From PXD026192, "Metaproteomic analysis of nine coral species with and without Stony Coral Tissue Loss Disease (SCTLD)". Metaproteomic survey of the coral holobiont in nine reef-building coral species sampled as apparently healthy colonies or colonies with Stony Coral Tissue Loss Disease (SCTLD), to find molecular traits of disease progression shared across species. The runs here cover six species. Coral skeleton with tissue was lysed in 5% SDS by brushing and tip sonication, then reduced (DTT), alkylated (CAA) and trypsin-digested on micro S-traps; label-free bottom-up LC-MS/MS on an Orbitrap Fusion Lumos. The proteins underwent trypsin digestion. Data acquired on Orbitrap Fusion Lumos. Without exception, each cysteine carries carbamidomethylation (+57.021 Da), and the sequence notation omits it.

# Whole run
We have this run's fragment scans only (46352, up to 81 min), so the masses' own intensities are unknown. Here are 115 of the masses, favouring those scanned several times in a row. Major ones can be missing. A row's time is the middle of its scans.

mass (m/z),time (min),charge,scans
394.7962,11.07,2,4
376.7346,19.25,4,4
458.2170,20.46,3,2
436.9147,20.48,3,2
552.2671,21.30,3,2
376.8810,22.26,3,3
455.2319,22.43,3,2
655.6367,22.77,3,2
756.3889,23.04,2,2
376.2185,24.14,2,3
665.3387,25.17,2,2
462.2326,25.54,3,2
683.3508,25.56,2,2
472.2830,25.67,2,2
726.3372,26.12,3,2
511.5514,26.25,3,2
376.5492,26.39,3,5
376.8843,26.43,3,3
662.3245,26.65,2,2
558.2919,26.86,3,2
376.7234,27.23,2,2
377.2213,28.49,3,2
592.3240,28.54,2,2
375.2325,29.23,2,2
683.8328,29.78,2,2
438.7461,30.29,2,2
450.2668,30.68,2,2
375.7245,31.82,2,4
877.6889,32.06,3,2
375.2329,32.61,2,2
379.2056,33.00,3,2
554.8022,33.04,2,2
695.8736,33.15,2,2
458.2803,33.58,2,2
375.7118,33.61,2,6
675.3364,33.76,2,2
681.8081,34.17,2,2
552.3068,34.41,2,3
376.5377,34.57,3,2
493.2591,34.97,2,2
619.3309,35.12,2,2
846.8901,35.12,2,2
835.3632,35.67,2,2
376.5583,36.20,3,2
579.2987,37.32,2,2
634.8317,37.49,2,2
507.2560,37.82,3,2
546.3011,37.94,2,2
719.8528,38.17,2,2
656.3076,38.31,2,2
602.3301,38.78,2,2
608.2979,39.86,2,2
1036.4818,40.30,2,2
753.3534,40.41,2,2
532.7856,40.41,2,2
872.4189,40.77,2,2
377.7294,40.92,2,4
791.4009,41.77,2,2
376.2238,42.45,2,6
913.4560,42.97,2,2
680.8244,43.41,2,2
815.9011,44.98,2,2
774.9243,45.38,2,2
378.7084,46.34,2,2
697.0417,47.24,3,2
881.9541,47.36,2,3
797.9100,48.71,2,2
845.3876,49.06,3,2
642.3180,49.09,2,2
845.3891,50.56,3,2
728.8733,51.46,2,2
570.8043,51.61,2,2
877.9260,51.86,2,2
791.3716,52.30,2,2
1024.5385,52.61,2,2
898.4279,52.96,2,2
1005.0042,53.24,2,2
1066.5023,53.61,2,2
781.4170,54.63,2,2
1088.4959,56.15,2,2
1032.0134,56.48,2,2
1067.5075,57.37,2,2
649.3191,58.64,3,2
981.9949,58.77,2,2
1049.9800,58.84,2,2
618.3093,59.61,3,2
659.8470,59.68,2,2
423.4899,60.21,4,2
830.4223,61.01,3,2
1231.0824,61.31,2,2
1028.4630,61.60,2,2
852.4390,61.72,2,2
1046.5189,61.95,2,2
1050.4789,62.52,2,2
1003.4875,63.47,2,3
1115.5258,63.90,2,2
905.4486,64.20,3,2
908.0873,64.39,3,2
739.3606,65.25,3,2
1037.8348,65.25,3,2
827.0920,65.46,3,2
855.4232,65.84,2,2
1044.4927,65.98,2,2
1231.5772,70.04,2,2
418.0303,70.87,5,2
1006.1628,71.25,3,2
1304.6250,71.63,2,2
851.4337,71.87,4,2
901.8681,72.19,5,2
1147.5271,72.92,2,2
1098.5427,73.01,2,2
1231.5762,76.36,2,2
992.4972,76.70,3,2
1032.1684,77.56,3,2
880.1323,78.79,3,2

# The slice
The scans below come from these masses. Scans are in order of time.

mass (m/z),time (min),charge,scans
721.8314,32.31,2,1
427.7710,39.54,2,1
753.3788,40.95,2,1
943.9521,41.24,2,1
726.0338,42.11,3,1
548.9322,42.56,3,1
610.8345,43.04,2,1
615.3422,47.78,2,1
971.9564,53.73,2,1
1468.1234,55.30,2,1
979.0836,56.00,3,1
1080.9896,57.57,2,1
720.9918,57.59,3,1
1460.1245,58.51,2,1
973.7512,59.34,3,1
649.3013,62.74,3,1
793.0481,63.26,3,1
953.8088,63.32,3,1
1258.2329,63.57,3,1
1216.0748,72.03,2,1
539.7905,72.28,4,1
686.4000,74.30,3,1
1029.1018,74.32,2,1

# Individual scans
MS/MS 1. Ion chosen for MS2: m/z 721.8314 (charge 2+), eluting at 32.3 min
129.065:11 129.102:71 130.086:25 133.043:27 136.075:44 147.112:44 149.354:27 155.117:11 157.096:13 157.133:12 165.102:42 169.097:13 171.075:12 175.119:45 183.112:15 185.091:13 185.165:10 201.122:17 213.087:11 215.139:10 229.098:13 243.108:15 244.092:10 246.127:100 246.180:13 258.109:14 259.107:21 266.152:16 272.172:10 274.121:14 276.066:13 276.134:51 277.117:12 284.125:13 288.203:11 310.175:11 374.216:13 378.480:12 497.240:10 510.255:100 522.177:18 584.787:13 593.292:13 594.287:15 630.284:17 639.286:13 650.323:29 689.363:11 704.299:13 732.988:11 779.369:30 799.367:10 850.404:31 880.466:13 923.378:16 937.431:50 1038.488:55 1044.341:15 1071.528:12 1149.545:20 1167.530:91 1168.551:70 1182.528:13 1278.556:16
Putative peptide: FQETSAEFEQAR
Estimated probability: 99%
Matched peaks: 175.119 is y(1) +R | 374.216 is y(3) +QA | 650.323 is y(5) +FE | 779.369 is y(6) +E | 850.404 is y(7) +A | 937.431 is y(8) +S | 1038.488 is y(9) +T | 1167.530 is y(10) +E | 276.134 is b(2) +FQ | 1278.556 is y(11)-NH3 | 639.286 is y(11)-H2O++ | 259.107 is b(2)-NH3 | 923.378 is b(8)-NH3

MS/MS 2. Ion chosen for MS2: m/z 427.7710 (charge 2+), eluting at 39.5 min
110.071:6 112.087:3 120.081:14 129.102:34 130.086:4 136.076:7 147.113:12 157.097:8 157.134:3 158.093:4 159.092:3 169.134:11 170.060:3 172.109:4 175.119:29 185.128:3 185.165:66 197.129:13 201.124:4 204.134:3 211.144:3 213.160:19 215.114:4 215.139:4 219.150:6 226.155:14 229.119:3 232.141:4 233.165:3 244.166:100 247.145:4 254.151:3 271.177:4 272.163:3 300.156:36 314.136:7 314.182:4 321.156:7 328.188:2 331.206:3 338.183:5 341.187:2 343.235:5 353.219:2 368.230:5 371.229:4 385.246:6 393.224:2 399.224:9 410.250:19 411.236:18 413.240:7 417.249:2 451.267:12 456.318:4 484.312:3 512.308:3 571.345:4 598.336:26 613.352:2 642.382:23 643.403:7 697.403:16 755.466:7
Putative peptide: VLADLVPK
Estimated probability: 99%
Matched peaks: 147.113 is y(1) +K | 244.166 is y(2) +P | 343.235 is y(3) +V | 456.318 is y(4) +L | 571.345 is y(5) +D | 642.382 is y(6) +A | 755.466 is y(7) +L | 213.160 is b(2) +VL | 399.224 is b(4) +AD | 512.308 is b(5) +L | 129.102 is y(1)-H2O | 130.086 is y(1)-NH3 | 226.155 is y(2)-H2O | 185.165 is a(2) | 371.229 is a(4) | 484.312 is a(5) | 300.156 is LAD internal | 328.188 is DLV internal | 413.240 is LADL internal

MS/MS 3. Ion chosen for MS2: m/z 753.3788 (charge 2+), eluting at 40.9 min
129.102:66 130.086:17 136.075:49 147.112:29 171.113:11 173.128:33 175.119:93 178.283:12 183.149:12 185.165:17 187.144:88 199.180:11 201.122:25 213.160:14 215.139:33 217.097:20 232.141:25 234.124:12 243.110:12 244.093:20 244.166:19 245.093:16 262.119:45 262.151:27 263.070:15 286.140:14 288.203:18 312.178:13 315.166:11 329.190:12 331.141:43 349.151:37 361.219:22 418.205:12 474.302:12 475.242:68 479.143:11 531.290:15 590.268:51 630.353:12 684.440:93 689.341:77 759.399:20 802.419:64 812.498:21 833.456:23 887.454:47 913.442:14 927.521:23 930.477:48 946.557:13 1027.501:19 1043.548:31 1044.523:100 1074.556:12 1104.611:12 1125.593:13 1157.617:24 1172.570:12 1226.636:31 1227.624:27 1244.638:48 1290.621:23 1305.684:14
Putative peptide: FNSLNQLVDYHR
Estimated probability: 99%
Matched peaks: 175.119 is y(1) +R | 312.178 is y(2) +H | 475.242 is y(3) +Y | 590.268 is y(4) +D | 689.341 is y(5) +V | 802.419 is y(6) +L | 930.477 is y(7) +Q | 1044.523 is y(8) +N | 1157.617 is y(9) +L | 1244.638 is y(10) +S | 262.119 is b(2) +FN | 349.151 is b(3) +S | 1027.501 is y(8)-NH3 | 1226.636 is y(10)-H2O | 245.093 is b(2)-NH3 | 331.141 is b(3)-H2O | 234.124 is a(2) | 173.128 is SL-CO internal | 185.165 is LV-CO internal | 201.122 is SL internal | 213.160 is LV internal | 243.110 is NQ internal | 315.166 is NSL internal | 136.075 is immonium Y

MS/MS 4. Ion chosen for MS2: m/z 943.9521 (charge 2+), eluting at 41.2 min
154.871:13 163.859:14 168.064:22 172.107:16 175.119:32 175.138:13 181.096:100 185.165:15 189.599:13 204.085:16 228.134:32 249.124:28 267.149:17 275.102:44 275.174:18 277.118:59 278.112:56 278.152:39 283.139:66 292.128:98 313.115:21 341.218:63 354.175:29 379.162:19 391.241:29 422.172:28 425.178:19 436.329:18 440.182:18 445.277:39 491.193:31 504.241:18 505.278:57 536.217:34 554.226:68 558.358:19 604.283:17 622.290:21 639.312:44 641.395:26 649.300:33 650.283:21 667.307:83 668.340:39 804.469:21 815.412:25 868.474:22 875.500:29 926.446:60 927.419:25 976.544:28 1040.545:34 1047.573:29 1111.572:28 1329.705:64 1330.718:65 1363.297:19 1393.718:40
Putative peptide: YQSDPGQATAYM[Oxidation]IGQLK
Estimated probability: 99%
Matched peaks: 445.277 is y(4) | 558.358 is y(5) +I | 868.474 is y(7) +YM[Oxidation] | 1040.545 is y(9) +TA | 1111.572 is y(10) +A | 1393.718 is y(13) +PGQ | 292.128 is b(2) +YQ | 379.162 is b(3) +S | 641.395 is y(6)-CH4SO | 875.500 is y(8)-CH4SO | 976.544 is y(9)-CH4SO | 275.102 is b(2)-NH3

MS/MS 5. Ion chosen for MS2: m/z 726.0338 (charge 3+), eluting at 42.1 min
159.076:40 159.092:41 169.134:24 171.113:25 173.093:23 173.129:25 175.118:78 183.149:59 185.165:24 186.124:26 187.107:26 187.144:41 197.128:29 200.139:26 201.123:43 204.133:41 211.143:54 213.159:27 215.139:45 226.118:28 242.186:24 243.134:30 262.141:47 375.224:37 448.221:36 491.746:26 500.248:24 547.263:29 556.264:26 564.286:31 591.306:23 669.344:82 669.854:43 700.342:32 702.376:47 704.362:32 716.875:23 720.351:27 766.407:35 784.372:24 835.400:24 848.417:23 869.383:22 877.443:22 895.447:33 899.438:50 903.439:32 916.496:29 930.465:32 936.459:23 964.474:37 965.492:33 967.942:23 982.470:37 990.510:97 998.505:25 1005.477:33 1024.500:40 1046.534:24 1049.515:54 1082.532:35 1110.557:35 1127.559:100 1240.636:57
Putative peptide: none found

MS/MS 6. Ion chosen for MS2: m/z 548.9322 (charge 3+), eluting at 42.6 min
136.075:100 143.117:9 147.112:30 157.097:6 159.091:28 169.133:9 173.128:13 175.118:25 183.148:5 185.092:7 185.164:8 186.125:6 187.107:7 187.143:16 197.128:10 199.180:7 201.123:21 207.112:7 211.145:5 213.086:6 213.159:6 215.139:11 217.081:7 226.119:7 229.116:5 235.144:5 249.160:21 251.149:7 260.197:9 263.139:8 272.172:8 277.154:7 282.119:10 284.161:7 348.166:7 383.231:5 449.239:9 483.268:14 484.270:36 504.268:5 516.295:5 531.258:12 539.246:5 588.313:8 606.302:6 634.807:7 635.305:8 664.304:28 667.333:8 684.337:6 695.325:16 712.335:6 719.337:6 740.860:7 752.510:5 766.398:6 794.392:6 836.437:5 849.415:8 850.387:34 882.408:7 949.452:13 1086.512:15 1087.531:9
Putative peptide: YGSHLHVWDWTSR via the M+1 peak
Estimated probability: 99%
Matched peaks: 175.118 is y(1) +R | 664.304 is y(5) | 850.387 is y(6) +W | 949.452 is y(7) +V | 1086.512 is y(8) +H | 740.860 is y(12)++ | 695.325 is b(6) | 348.166 is b(6)++ | 794.392 is b(7) +V | 539.246 is b(9)-H2O++ | 667.333 is a(6) | 766.398 is a(7) | 251.149 is HL internal | 282.119 is GSH internal | 136.075 is immonium Y | 159.091 is immonium W

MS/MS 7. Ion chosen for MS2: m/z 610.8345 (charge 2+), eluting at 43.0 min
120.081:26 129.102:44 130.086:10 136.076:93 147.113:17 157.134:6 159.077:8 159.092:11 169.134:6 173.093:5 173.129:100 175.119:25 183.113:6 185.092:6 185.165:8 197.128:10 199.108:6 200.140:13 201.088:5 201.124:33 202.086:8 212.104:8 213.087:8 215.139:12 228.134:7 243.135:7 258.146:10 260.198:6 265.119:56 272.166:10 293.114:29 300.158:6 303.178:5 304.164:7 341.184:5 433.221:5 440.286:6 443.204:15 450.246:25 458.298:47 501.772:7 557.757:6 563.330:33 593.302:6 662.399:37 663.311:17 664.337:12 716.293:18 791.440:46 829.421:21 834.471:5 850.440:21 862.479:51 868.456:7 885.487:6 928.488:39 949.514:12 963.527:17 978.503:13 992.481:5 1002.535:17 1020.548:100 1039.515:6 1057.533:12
Putative peptide: SLGTAEVIFQR
Estimated probability: 99%
Matched peaks: 175.119 is y(1) +R | 303.178 is y(2) +Q | 450.246 is y(3) +F | 563.330 is y(4) +I | 662.399 is y(5) +V | 791.440 is y(6) +E | 862.479 is y(7) +A | 963.527 is y(8) +T | 1020.548 is y(9) +G | 201.124 is b(2) +SL | 258.146 is b(3) +G | 433.221 is y(3)-NH3 | 1002.535 is y(9)-H2O | 501.772 is y(9)-H2O++ | 183.113 is b(2)-H2O | 341.184 is b(4)-H2O | 173.129 is a(2) | 159.077 is GT internal | 173.093 is TA internal | 201.088 is AE internal | 300.158 is AEV internal | 120.081 is immonium F

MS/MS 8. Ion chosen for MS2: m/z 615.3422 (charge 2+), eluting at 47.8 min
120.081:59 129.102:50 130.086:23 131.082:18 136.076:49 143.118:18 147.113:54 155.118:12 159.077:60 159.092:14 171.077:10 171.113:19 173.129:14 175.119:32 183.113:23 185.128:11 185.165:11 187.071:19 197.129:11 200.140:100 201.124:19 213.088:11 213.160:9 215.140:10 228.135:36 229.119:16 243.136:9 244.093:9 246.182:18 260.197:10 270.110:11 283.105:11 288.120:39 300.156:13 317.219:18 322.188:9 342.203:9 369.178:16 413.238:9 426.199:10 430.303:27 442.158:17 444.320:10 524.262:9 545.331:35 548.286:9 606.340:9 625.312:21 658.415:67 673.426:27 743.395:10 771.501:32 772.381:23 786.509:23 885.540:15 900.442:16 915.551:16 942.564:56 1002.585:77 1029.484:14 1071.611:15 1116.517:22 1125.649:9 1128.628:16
Putative peptide: TGEGNLLDLAVK
Estimated probability: 99%
Matched peaks: 147.113 is y(1) +K | 246.182 is y(2) +V | 317.219 is y(3) +A | 430.303 is y(4) +L | 545.331 is y(5) +D | 658.415 is y(6) +L | 771.501 is y(7) +L | 885.540 is y(8) +N | 942.564 is y(9) +G | 1071.611 is y(10) +E | 1128.628 is y(11) +G | 159.077 is b(2) +TG | 288.120 is b(3) +E | 129.102 is y(1)-H2O | 130.086 is y(1)-NH3 | 270.110 is b(3)-H2O | 442.158 is b(5)-NH3 | 131.082 is a(2) | 606.340 is p-H2O++ | 244.093 is GEG internal | 300.156 is DLA internal | 342.203 is LLD internal | 413.238 is LDLA internal

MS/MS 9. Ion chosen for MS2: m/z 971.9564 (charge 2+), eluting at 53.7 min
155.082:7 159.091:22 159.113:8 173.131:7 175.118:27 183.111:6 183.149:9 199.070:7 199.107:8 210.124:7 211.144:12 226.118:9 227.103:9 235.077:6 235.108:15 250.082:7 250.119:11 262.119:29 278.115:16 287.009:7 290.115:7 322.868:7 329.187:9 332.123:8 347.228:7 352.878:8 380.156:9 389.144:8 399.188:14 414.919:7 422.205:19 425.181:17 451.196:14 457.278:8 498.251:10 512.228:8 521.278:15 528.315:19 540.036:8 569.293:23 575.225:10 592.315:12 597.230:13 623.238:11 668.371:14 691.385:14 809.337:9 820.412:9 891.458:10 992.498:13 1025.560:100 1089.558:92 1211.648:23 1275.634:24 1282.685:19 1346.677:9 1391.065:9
Putative peptide: GDFNYAWPTAEVAVM[Oxidation]GAK
Estimated probability: 99%
Matched peaks: 422.205 is y(4) | 521.278 is y(5) +V | 592.315 is y(6) +A | 691.385 is y(7) +V | 820.412 is y(8) +E | 891.458 is y(9) +A | 992.498 is y(10) +T | 1089.558 is y(11) +P | 1275.634 is y(12) +W | 1346.677 is y(13) +A | 597.230 is b(5) | 457.278 is y(5)-CH4SO | 528.315 is y(6)-CH4SO | 1025.560 is y(11)-CH4SO | 399.188 is PTAE internal | 425.181 is FNY internal | 569.293 is PTAEVA internal | 159.091 is immonium W

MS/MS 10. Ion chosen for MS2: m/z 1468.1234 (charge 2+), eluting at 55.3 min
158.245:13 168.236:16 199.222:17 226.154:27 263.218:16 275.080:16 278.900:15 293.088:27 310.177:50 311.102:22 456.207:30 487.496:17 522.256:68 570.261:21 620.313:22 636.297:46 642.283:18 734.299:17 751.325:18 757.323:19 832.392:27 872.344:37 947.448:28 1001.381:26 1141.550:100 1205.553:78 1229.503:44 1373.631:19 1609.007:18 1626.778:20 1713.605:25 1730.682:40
Putative peptide: KPDDWDDEIDGEWEPPM[Oxidation]IDNPDYK
Estimated probability: 98%
Matched peaks: 310.177 is y(2) +YK | 522.256 is y(4) +PD | 636.297 is y(5) +N | 751.325 is y(6) +D | 1205.553 is y(10) | 226.154 is b(2) +KP | 456.207 is b(4) +DD | 642.283 is b(5) +W | 757.323 is b(6) +D | 872.344 is b(7) +D | 1001.381 is b(8) +E | 1229.503 is b(10) +ID | 1730.682 is b(14) | 734.299 is y(6)-NH3 | 947.448 is y(8)-CH4SO | 1141.550 is y(10)-CH4SO | 570.261 is PPM[Oxidation]ID internal

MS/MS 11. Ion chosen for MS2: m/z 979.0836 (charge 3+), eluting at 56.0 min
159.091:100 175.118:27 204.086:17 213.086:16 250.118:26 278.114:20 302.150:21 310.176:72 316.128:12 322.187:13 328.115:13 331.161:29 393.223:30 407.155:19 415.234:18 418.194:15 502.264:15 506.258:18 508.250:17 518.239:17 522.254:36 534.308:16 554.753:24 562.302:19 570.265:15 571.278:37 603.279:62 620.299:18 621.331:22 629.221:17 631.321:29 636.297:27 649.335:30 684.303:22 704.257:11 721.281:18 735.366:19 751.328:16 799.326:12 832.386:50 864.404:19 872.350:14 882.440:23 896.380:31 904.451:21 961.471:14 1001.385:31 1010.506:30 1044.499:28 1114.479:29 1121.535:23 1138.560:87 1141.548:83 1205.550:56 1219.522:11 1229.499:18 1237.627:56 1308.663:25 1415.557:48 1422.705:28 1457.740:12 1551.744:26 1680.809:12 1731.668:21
The same neutral mass as scan 10, at another charge. The peaks in common include scan 10's b(7), b(8), b(10), y(2), y(4), y(5), y(6) and y(10).
Putative peptide: KPDDWDDEIDGEWEPPM[Oxidation]IDNPDYK
Estimated probability: 99%
Matched peaks: 310.176 is y(2) +YK | 522.254 is y(4) +PD | 636.297 is y(5) +N | 751.328 is y(6) +D | 864.404 is y(7) +I | 554.753 is y(9)++ +PM[Oxidation] | 1205.550 is y(10) +P | 603.279 is y(10)++ | 872.350 is b(7) | 1001.385 is b(8) +E | 1114.479 is b(9) +I | 1229.499 is b(10) +D | 1415.557 is b(12) +GE | 1044.499 is y(9)-CH4SO | 1141.548 is y(10)-CH4SO | 571.278 is y(10)-CH4SO++ | 328.115 is PDD internal | 629.221 is PDDWD internal | 684.303 is PPM[Oxidation]IDN internal | 159.091 is immonium W

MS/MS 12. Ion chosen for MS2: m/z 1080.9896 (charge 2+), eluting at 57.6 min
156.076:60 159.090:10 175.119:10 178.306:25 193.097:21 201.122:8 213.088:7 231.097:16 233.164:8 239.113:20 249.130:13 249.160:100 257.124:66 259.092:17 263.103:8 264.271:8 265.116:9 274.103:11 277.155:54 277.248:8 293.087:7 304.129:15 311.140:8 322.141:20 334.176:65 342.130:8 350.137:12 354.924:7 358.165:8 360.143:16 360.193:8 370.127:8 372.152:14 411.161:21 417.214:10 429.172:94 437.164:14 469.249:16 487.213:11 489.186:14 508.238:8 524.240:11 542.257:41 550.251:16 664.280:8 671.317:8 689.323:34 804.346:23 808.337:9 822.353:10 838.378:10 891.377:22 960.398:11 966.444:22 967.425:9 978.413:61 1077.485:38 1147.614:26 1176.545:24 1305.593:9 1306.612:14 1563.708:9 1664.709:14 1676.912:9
Putative peptide: YLGYTEEEVVSSDFIGDTH
Estimated probability: 99%
Matched peaks: 156.076 is y(1) +H | 257.124 is y(2) +T | 372.152 is y(3) +D | 429.172 is y(4) +G | 542.257 is y(5) +I | 689.323 is y(6) +F | 804.346 is y(7) +D | 891.377 is y(8) +S | 978.413 is y(9) +S | 1077.485 is y(10) +V | 1176.545 is y(11) +V | 1305.593 is y(12) +E | 1664.709 is y(15) +TEE | 277.155 is b(2) +YL | 334.176 is b(3) +G | 239.113 is y(2)-H2O | 411.161 is y(4)-H2O | 524.240 is y(5)-H2O | 671.317 is y(6)-H2O | 960.398 is y(9)-H2O | 249.160 is a(2) | 213.088 is TE-H2O internal | 231.097 is TE internal | 259.092 is EE internal | 263.103 is DF internal | 265.116 is YT internal | 274.103 is GDT internal | 304.129 is GYT-H2O internal | 322.141 is GYT internal | 437.164 is SSDF internal

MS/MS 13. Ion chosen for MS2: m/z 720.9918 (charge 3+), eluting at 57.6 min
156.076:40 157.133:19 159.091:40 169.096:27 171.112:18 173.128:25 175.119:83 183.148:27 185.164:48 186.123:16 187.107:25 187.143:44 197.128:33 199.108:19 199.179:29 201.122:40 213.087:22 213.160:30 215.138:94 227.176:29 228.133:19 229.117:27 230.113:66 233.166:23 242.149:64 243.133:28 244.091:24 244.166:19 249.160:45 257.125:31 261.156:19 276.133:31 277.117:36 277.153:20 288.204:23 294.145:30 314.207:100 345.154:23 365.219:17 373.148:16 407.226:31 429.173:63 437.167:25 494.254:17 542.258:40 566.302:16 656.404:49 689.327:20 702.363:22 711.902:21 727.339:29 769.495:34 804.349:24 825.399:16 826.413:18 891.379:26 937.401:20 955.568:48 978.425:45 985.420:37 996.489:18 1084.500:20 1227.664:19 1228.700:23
The same neutral mass as scan 12, at another charge and at about the same time. Recurring here: that scan's y(1), y(2), y(4), y(5), y(6), y(7), y(8) and y(9).
Putative peptide: YLGYTEEEVVSSDFIGDTH
Estimated probability: 99%
Matched peaks: 156.076 is y(1) +H | 257.125 is y(2) +T | 429.173 is y(4) +GD | 542.258 is y(5) +I | 689.327 is y(6) +F | 804.349 is y(7) +D | 891.379 is y(8) +S | 978.425 is y(9) +S | 277.153 is b(2) +YL | 727.339 is b(6) | 985.420 is b(8) +EE | 1084.500 is b(9) +V | 249.160 is a(2) | 437.167 is SSDF internal

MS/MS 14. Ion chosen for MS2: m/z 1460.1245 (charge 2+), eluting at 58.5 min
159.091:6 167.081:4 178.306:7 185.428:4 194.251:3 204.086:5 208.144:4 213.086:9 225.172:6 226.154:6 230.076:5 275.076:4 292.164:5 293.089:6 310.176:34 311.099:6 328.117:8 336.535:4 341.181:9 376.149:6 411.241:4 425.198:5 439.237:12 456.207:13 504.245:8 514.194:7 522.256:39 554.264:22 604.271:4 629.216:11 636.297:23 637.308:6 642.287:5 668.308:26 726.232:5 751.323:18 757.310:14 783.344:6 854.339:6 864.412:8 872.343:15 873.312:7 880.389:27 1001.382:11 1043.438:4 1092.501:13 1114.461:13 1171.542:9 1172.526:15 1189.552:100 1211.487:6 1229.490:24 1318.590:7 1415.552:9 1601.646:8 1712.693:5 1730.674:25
Against scan 11, the neutral mass is about 15.99 Da lighter. Shared peaks include that scan's b(9), b(10), b(12), y(2), y(4), y(5), y(6) and y(7). Moved by the same mass: scan 11's y(10) to 1189.552.
Putative peptide: KPDDWDDEIDGEWEPPMIDNPDYK
Estimated probability: 99%
Matched peaks: 310.176 is y(2) +YK | 425.198 is y(3) +D | 522.256 is y(4) +P | 636.297 is y(5) +N | 751.323 is y(6) +D | 864.412 is y(7) +I | 1092.501 is y(9) +PM | 1189.552 is y(10) +P | 1318.590 is y(11) +E | 226.154 is b(2) +KP | 341.181 is b(3) +D | 456.207 is b(4) +D | 642.287 is b(5) +W | 757.310 is b(6) +D | 872.343 is b(7) +D | 1001.382 is b(8) +E | 1114.461 is b(9) +I | 1229.490 is b(10) +D | 1415.552 is b(12) +GE | 1601.646 is b(13) +W | 1730.674 is b(14) +E | 292.164 is y(2)-H2O | 504.245 is y(4)-H2O | 1171.542 is y(10)-H2O | 1172.526 is y(10)-NH3 | 208.144 is b(2)-H2O | 854.339 is b(7)-H2O | 1211.487 is b(10)-H2O | 213.086 is PD internal | 230.076 is DN internal | 376.149 is PDY internal | 439.237 is PPMI internal | 514.194 is PDDW internal | 554.264 is PPMID internal | 629.216 is PDDWD internal | 668.308 is PPMIDN internal | 159.091 is immonium W

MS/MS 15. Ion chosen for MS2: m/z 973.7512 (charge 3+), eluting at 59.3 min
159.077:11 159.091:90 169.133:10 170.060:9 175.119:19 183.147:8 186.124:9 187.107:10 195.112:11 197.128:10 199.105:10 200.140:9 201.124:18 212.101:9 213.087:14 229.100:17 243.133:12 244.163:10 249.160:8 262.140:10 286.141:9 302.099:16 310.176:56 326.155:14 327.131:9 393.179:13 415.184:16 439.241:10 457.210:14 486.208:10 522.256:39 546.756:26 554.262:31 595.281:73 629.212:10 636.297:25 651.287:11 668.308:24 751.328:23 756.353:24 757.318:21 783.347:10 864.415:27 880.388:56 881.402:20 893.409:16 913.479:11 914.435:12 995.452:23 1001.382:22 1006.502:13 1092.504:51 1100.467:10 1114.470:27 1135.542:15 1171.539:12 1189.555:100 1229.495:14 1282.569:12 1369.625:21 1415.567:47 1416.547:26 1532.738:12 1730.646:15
Same neutral mass as scan 14, at another charge. Recurring here: scan 14's b(12), y(2), y(4), y(5), y(6), y(7), y(9) and y(10).
Putative peptide: KPDDWDDEIDGEWEPPMIDNPDYK
Estimated probability: 99%
Matched peaks: 310.176 is y(2) +YK | 522.256 is y(4) +PD | 636.297 is y(5) +N | 751.328 is y(6) +D | 864.415 is y(7) +I | 995.452 is y(8) +M | 1092.504 is y(9) +P | 546.756 is y(9)++ | 1189.555 is y(10) +P | 595.281 is y(10)++ | 757.318 is b(6) | 1001.382 is b(8) +DE | 1114.470 is b(9) +I | 1229.495 is b(10) +D | 1415.567 is b(12) +GE | 1171.539 is y(10)-H2O | 651.287 is y(11)-NH3++ | 195.112 is PP internal | 212.101 is NP internal | 213.087 is PD internal | 229.100 is PM internal | 243.133 is EI internal | 286.141 is IDG internal | 302.099 is DGE internal | 326.155 is PPM internal | 327.131 is DNP internal | 415.184 is EIDG internal | 457.210 is PMID internal | 554.262 is PPMID internal | 668.308 is PPMIDN internal | 159.091 is immonium W

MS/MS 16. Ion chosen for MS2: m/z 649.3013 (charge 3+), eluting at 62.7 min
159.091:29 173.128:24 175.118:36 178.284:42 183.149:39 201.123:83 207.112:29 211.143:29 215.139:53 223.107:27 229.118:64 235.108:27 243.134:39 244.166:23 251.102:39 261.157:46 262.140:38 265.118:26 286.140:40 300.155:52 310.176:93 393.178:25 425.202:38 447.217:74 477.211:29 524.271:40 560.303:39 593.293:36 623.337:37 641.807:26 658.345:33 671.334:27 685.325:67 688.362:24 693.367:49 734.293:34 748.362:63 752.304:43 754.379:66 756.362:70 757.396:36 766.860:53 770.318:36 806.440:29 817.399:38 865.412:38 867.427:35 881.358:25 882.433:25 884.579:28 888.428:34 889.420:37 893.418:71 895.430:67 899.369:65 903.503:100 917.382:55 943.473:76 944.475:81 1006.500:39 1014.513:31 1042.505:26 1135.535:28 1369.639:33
Putative peptide: ELDHMGSFFQMVVDYK
Estimated probability: 99%
Matched peaks: 310.176 is y(2) +YK | 425.202 is y(3) +D | 524.271 is y(4) +V | 623.337 is y(5) +V | 754.379 is y(6) +M | 882.433 is y(7) +Q | 243.134 is b(2) +EL | 770.318 is b(7) | 917.382 is b(8) +F | 865.412 is y(7)-NH3 | 477.211 is b(4)-H2O | 752.304 is b(7)-H2O | 899.369 is b(8)-H2O | 215.139 is a(2)

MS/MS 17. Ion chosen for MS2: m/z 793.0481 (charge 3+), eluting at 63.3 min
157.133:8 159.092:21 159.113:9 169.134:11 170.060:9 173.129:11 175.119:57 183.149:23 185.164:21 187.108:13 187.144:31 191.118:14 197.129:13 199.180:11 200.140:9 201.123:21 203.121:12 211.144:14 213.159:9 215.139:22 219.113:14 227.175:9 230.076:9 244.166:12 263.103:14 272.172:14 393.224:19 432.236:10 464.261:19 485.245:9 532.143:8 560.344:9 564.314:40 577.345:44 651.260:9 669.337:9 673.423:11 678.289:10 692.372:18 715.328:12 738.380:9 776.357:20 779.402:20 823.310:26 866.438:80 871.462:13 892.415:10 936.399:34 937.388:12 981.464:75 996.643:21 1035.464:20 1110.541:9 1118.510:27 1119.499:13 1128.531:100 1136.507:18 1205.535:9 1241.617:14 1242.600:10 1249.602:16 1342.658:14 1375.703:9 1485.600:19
Putative peptide: YKDEDGDLVTIFDSSDLAFAR
Estimated probability: 99%
Matched peaks: 175.119 is y(1) +R | 393.224 is y(3) +FA | 464.261 is y(4) +A | 577.345 is y(5) +L | 692.372 is y(6) +D | 779.402 is y(7) +S | 866.438 is y(8) +S | 981.464 is y(9) +D | 1128.531 is y(10) +F | 1241.617 is y(11) +I | 1342.658 is y(12) +T | 651.260 is b(5) | 823.310 is b(7) +GD | 936.399 is b(8) +L | 1035.464 is b(9) +V | 1136.507 is b(10) +T | 1249.602 is b(11) +I | 1118.510 is b(10)-H2O | 173.129 is VT-CO internal | 185.164 is LV-CO internal | 187.144 is TI-CO internal | 191.118 is AF-CO internal | 197.129 is TI-H2O internal | 201.123 is VT internal | 213.159 is LV internal | 215.139 is TI internal | 219.113 is AF internal | 263.103 is FD internal

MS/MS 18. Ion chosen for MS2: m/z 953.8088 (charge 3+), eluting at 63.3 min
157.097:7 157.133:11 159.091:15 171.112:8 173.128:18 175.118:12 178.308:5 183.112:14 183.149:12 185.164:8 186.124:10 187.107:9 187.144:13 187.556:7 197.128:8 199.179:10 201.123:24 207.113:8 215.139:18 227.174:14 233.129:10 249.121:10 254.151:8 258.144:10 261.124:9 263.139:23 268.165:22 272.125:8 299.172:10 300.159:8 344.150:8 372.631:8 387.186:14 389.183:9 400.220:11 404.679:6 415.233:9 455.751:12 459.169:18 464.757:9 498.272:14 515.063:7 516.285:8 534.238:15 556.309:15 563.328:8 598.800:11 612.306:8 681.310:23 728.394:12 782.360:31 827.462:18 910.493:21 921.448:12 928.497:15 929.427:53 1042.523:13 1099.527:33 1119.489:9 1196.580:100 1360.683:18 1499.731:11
Putative peptide: VGKDGVATVTILDDDYPGIFTFEEEK via the M+1 peak
Estimated probability: 99%
Matched peaks: 534.238 is y(4) | 681.310 is y(5) +F | 782.360 is y(6) +T | 929.427 is y(7) +F | 1042.523 is y(8) +I | 1099.527 is y(9) +G | 1196.580 is y(10) +P | 598.800 is y(10)++ | 157.097 is b(2) +VG | 400.220 is b(4) +KD | 556.309 is b(6) +GV | 728.394 is b(8) +AT | 827.462 is b(9) +V | 928.497 is b(10) +T | 464.757 is b(10)++ | 1499.731 is b(15) | 258.144 is y(2)-H2O | 387.186 is y(3)-H2O | 268.165 is b(3)-NH3 | 910.493 is b(10)-H2O | 455.751 is b(10)-H2O++ | 171.112 is VA internal | 173.128 is TV-CO internal | 183.112 is TV-H2O internal | 186.124 is GK internal | 187.144 is TI-CO internal | 197.128 is TI-H2O internal | 199.179 is IL-CO internal | 201.123 is TV internal | 215.139 is TI internal | 227.174 is IL internal | 233.129 is YP-CO internal | 249.121 is FT internal | 261.124 is YP internal | 272.125 is DGV internal | 415.233 is PGIF internal | 459.169 is LDDD internal | 516.285 is PGIFT internal

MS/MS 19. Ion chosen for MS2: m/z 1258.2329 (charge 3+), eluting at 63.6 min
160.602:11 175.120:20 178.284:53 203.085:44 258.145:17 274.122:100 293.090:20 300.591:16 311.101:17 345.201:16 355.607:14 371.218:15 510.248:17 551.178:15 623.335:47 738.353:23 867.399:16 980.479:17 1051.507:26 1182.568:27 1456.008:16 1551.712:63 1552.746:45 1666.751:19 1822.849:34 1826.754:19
Putative peptide: ASVSQTSANFCGSHCGVSIGVDGPSQMALEDIGMFR
Estimated probability: 90%
Matched peaks: 175.120 is y(1) +R | 510.248 is y(4) +GMF | 623.335 is y(5) +I | 738.353 is y(6) +D | 867.399 is y(7) +E | 980.479 is y(8) +L | 1051.507 is y(9) +A | 1182.568 is y(10) +M | 1551.712 is y(14) | 1666.751 is y(15) +D | 1822.849 is y(17) +GV | 258.145 is b(3) +ASV | 203.085 is MA internal

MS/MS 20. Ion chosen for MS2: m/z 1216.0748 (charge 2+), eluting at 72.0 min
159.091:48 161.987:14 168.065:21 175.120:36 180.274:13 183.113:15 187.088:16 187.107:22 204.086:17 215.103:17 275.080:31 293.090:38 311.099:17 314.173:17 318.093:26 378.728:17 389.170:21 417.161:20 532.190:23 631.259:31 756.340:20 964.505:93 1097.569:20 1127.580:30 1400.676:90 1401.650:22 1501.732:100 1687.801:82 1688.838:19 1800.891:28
Putative peptide: DVDSDVLWTWSYPTITETFR
Estimated probability: 99%
Matched peaks: 175.120 is y(1) +R | 964.505 is y(8) | 1127.580 is y(9) +Y | 1400.676 is y(11) +WS | 1501.732 is y(12) +T | 1687.801 is y(13) +W | 1800.891 is y(14) +L | 215.103 is b(2) +DV | 417.161 is b(4) +DS | 532.190 is b(5) +D | 631.259 is b(6) +V | 187.107 is a(2) | 318.093 is DSD internal | 159.091 is immonium W

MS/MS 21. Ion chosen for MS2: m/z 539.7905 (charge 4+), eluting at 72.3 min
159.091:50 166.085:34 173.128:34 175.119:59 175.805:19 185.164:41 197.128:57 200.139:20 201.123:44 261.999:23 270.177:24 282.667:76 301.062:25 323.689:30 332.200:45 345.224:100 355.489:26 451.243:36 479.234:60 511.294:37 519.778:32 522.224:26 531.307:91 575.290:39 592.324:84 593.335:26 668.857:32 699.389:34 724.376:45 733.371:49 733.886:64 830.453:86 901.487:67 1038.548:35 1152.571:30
Putative peptide: LNHNIVEAINHAAEVWGIR
Estimated probability: 99%
Matched peaks: 175.119 is y(1) +R | 345.224 is y(3) +GI | 531.307 is y(4) +W | 830.453 is y(7) +AEV | 901.487 is y(8) +A | 451.243 is y(8)++ | 1038.548 is y(9) +H | 519.778 is y(9)++ | 1152.571 is y(10) +N | 668.857 is y(12)++ +AI | 733.371 is y(13)++ +E | 479.234 is b(4) | 592.324 is b(5) +I | 724.376 is y(13)-H2O++ | 575.290 is b(5)-NH3 | 200.139 is a(2) | 159.091 is immonium W

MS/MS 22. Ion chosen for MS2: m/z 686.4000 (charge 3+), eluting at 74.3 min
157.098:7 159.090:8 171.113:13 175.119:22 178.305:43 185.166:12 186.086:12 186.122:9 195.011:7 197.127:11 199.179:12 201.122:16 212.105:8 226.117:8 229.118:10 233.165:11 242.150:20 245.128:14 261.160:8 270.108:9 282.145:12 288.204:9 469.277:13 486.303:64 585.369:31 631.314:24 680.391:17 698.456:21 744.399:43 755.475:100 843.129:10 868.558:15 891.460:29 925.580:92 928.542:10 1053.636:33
Putative peptide: M[Oxidation]AEGLLLFIQGLGLVPTLR
Estimated probability: 99%
Matched peaks: 175.119 is y(1) +R | 288.204 is y(2) +L | 486.303 is y(4) +PT | 585.369 is y(5) +V | 698.456 is y(6) +L | 755.475 is y(7) +G | 868.558 is y(8) +L | 925.580 is y(9) +G | 1053.636 is y(10) +Q | 631.314 is b(6) | 744.399 is b(7) +L | 891.460 is b(8) +F | 186.122 is y(3)-H2O++ | 469.277 is y(4)-NH3 | 680.391 is p-H2O+++ | 171.113 is GL internal | 186.086 is QG internal | 197.127 is VP internal | 233.165 is LF-CO internal | 242.150 is IQ internal | 261.160 is LF internal

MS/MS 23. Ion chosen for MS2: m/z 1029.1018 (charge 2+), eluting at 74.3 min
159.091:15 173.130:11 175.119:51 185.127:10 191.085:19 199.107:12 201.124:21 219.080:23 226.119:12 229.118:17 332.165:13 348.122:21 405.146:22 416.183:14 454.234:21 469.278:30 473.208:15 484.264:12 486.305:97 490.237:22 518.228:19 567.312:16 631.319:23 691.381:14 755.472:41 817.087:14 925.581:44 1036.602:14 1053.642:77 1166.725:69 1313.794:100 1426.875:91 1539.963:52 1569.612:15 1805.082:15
Same neutral mass as scan 22, in a different charge state and at about the same time. The peaks in common include that scan's b(6), y(1), y(4), y(7), y(9) and y(10).
Putative peptide: M[Oxidation]AEGLLLFIQGLGLVPTLR
Estimated probability: 99%
Matched peaks: 175.119 is y(1) +R | 486.305 is y(4) +PTL | 755.472 is y(7) +GLV | 925.581 is y(9) +GL | 1053.642 is y(10) +Q | 1166.725 is y(11) +I | 1313.794 is y(12) +F | 1426.875 is y(13) +L | 1539.963 is y(14) +L | 219.080 is b(2) +M[Oxidation]A | 348.122 is b(3) +E | 405.146 is b(4) +G | 518.228 is b(5) +L | 631.319 is b(6) +L | 469.278 is y(4)-NH3 | 567.312 is b(6)-CH4SO | 191.085 is a(2) | 199.107 is PT internal

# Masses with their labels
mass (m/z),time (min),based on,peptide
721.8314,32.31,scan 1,FQETSAEFEQAR
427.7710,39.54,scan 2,VLADLVPK
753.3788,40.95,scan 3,FNSLNQLVDYHR
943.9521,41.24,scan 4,YQSDPGQATAYM[Oxidation]IGQLK
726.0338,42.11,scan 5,unknown
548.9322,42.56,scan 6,YGSHLHVWDWTSR via the M+1 peak
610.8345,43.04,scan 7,SLGTAEVIFQR
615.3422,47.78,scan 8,TGEGNLLDLAVK
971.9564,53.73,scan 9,GDFNYAWPTAEVAVM[Oxidation]GAK
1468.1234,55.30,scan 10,KPDDWDDEIDGEWEPPM[Oxidation]IDNPDYK
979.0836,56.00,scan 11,KPDDWDDEIDGEWEPPM[Oxidation]IDNPDYK
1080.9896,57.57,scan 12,YLGYTEEEVVSSDFIGDTH
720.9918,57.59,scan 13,YLGYTEEEVVSSDFIGDTH
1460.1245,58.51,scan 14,KPDDWDDEIDGEWEPPMIDNPDYK
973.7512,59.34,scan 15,KPDDWDDEIDGEWEPPMIDNPDYK
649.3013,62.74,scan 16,ELDHMGSFFQMVVDYK
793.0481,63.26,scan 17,YKDEDGDLVTIFDSSDLAFAR
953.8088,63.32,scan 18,VGKDGVATVTILDDDYPGIFTFEEEK via the M+1 peak
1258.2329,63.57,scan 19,ASVSQTSANFCGSHCGVSIGVDGPSQMALEDIGMFR
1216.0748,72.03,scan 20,DVDSDVLWTWSYPTITETFR
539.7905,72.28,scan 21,LNHNIVEAINHAAEVWGIR
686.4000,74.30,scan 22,M[Oxidation]AEGLLLFIQGLGLVPTLR
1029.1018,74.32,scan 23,M[Oxidation]AEGLLLFIQGLGLVPTLR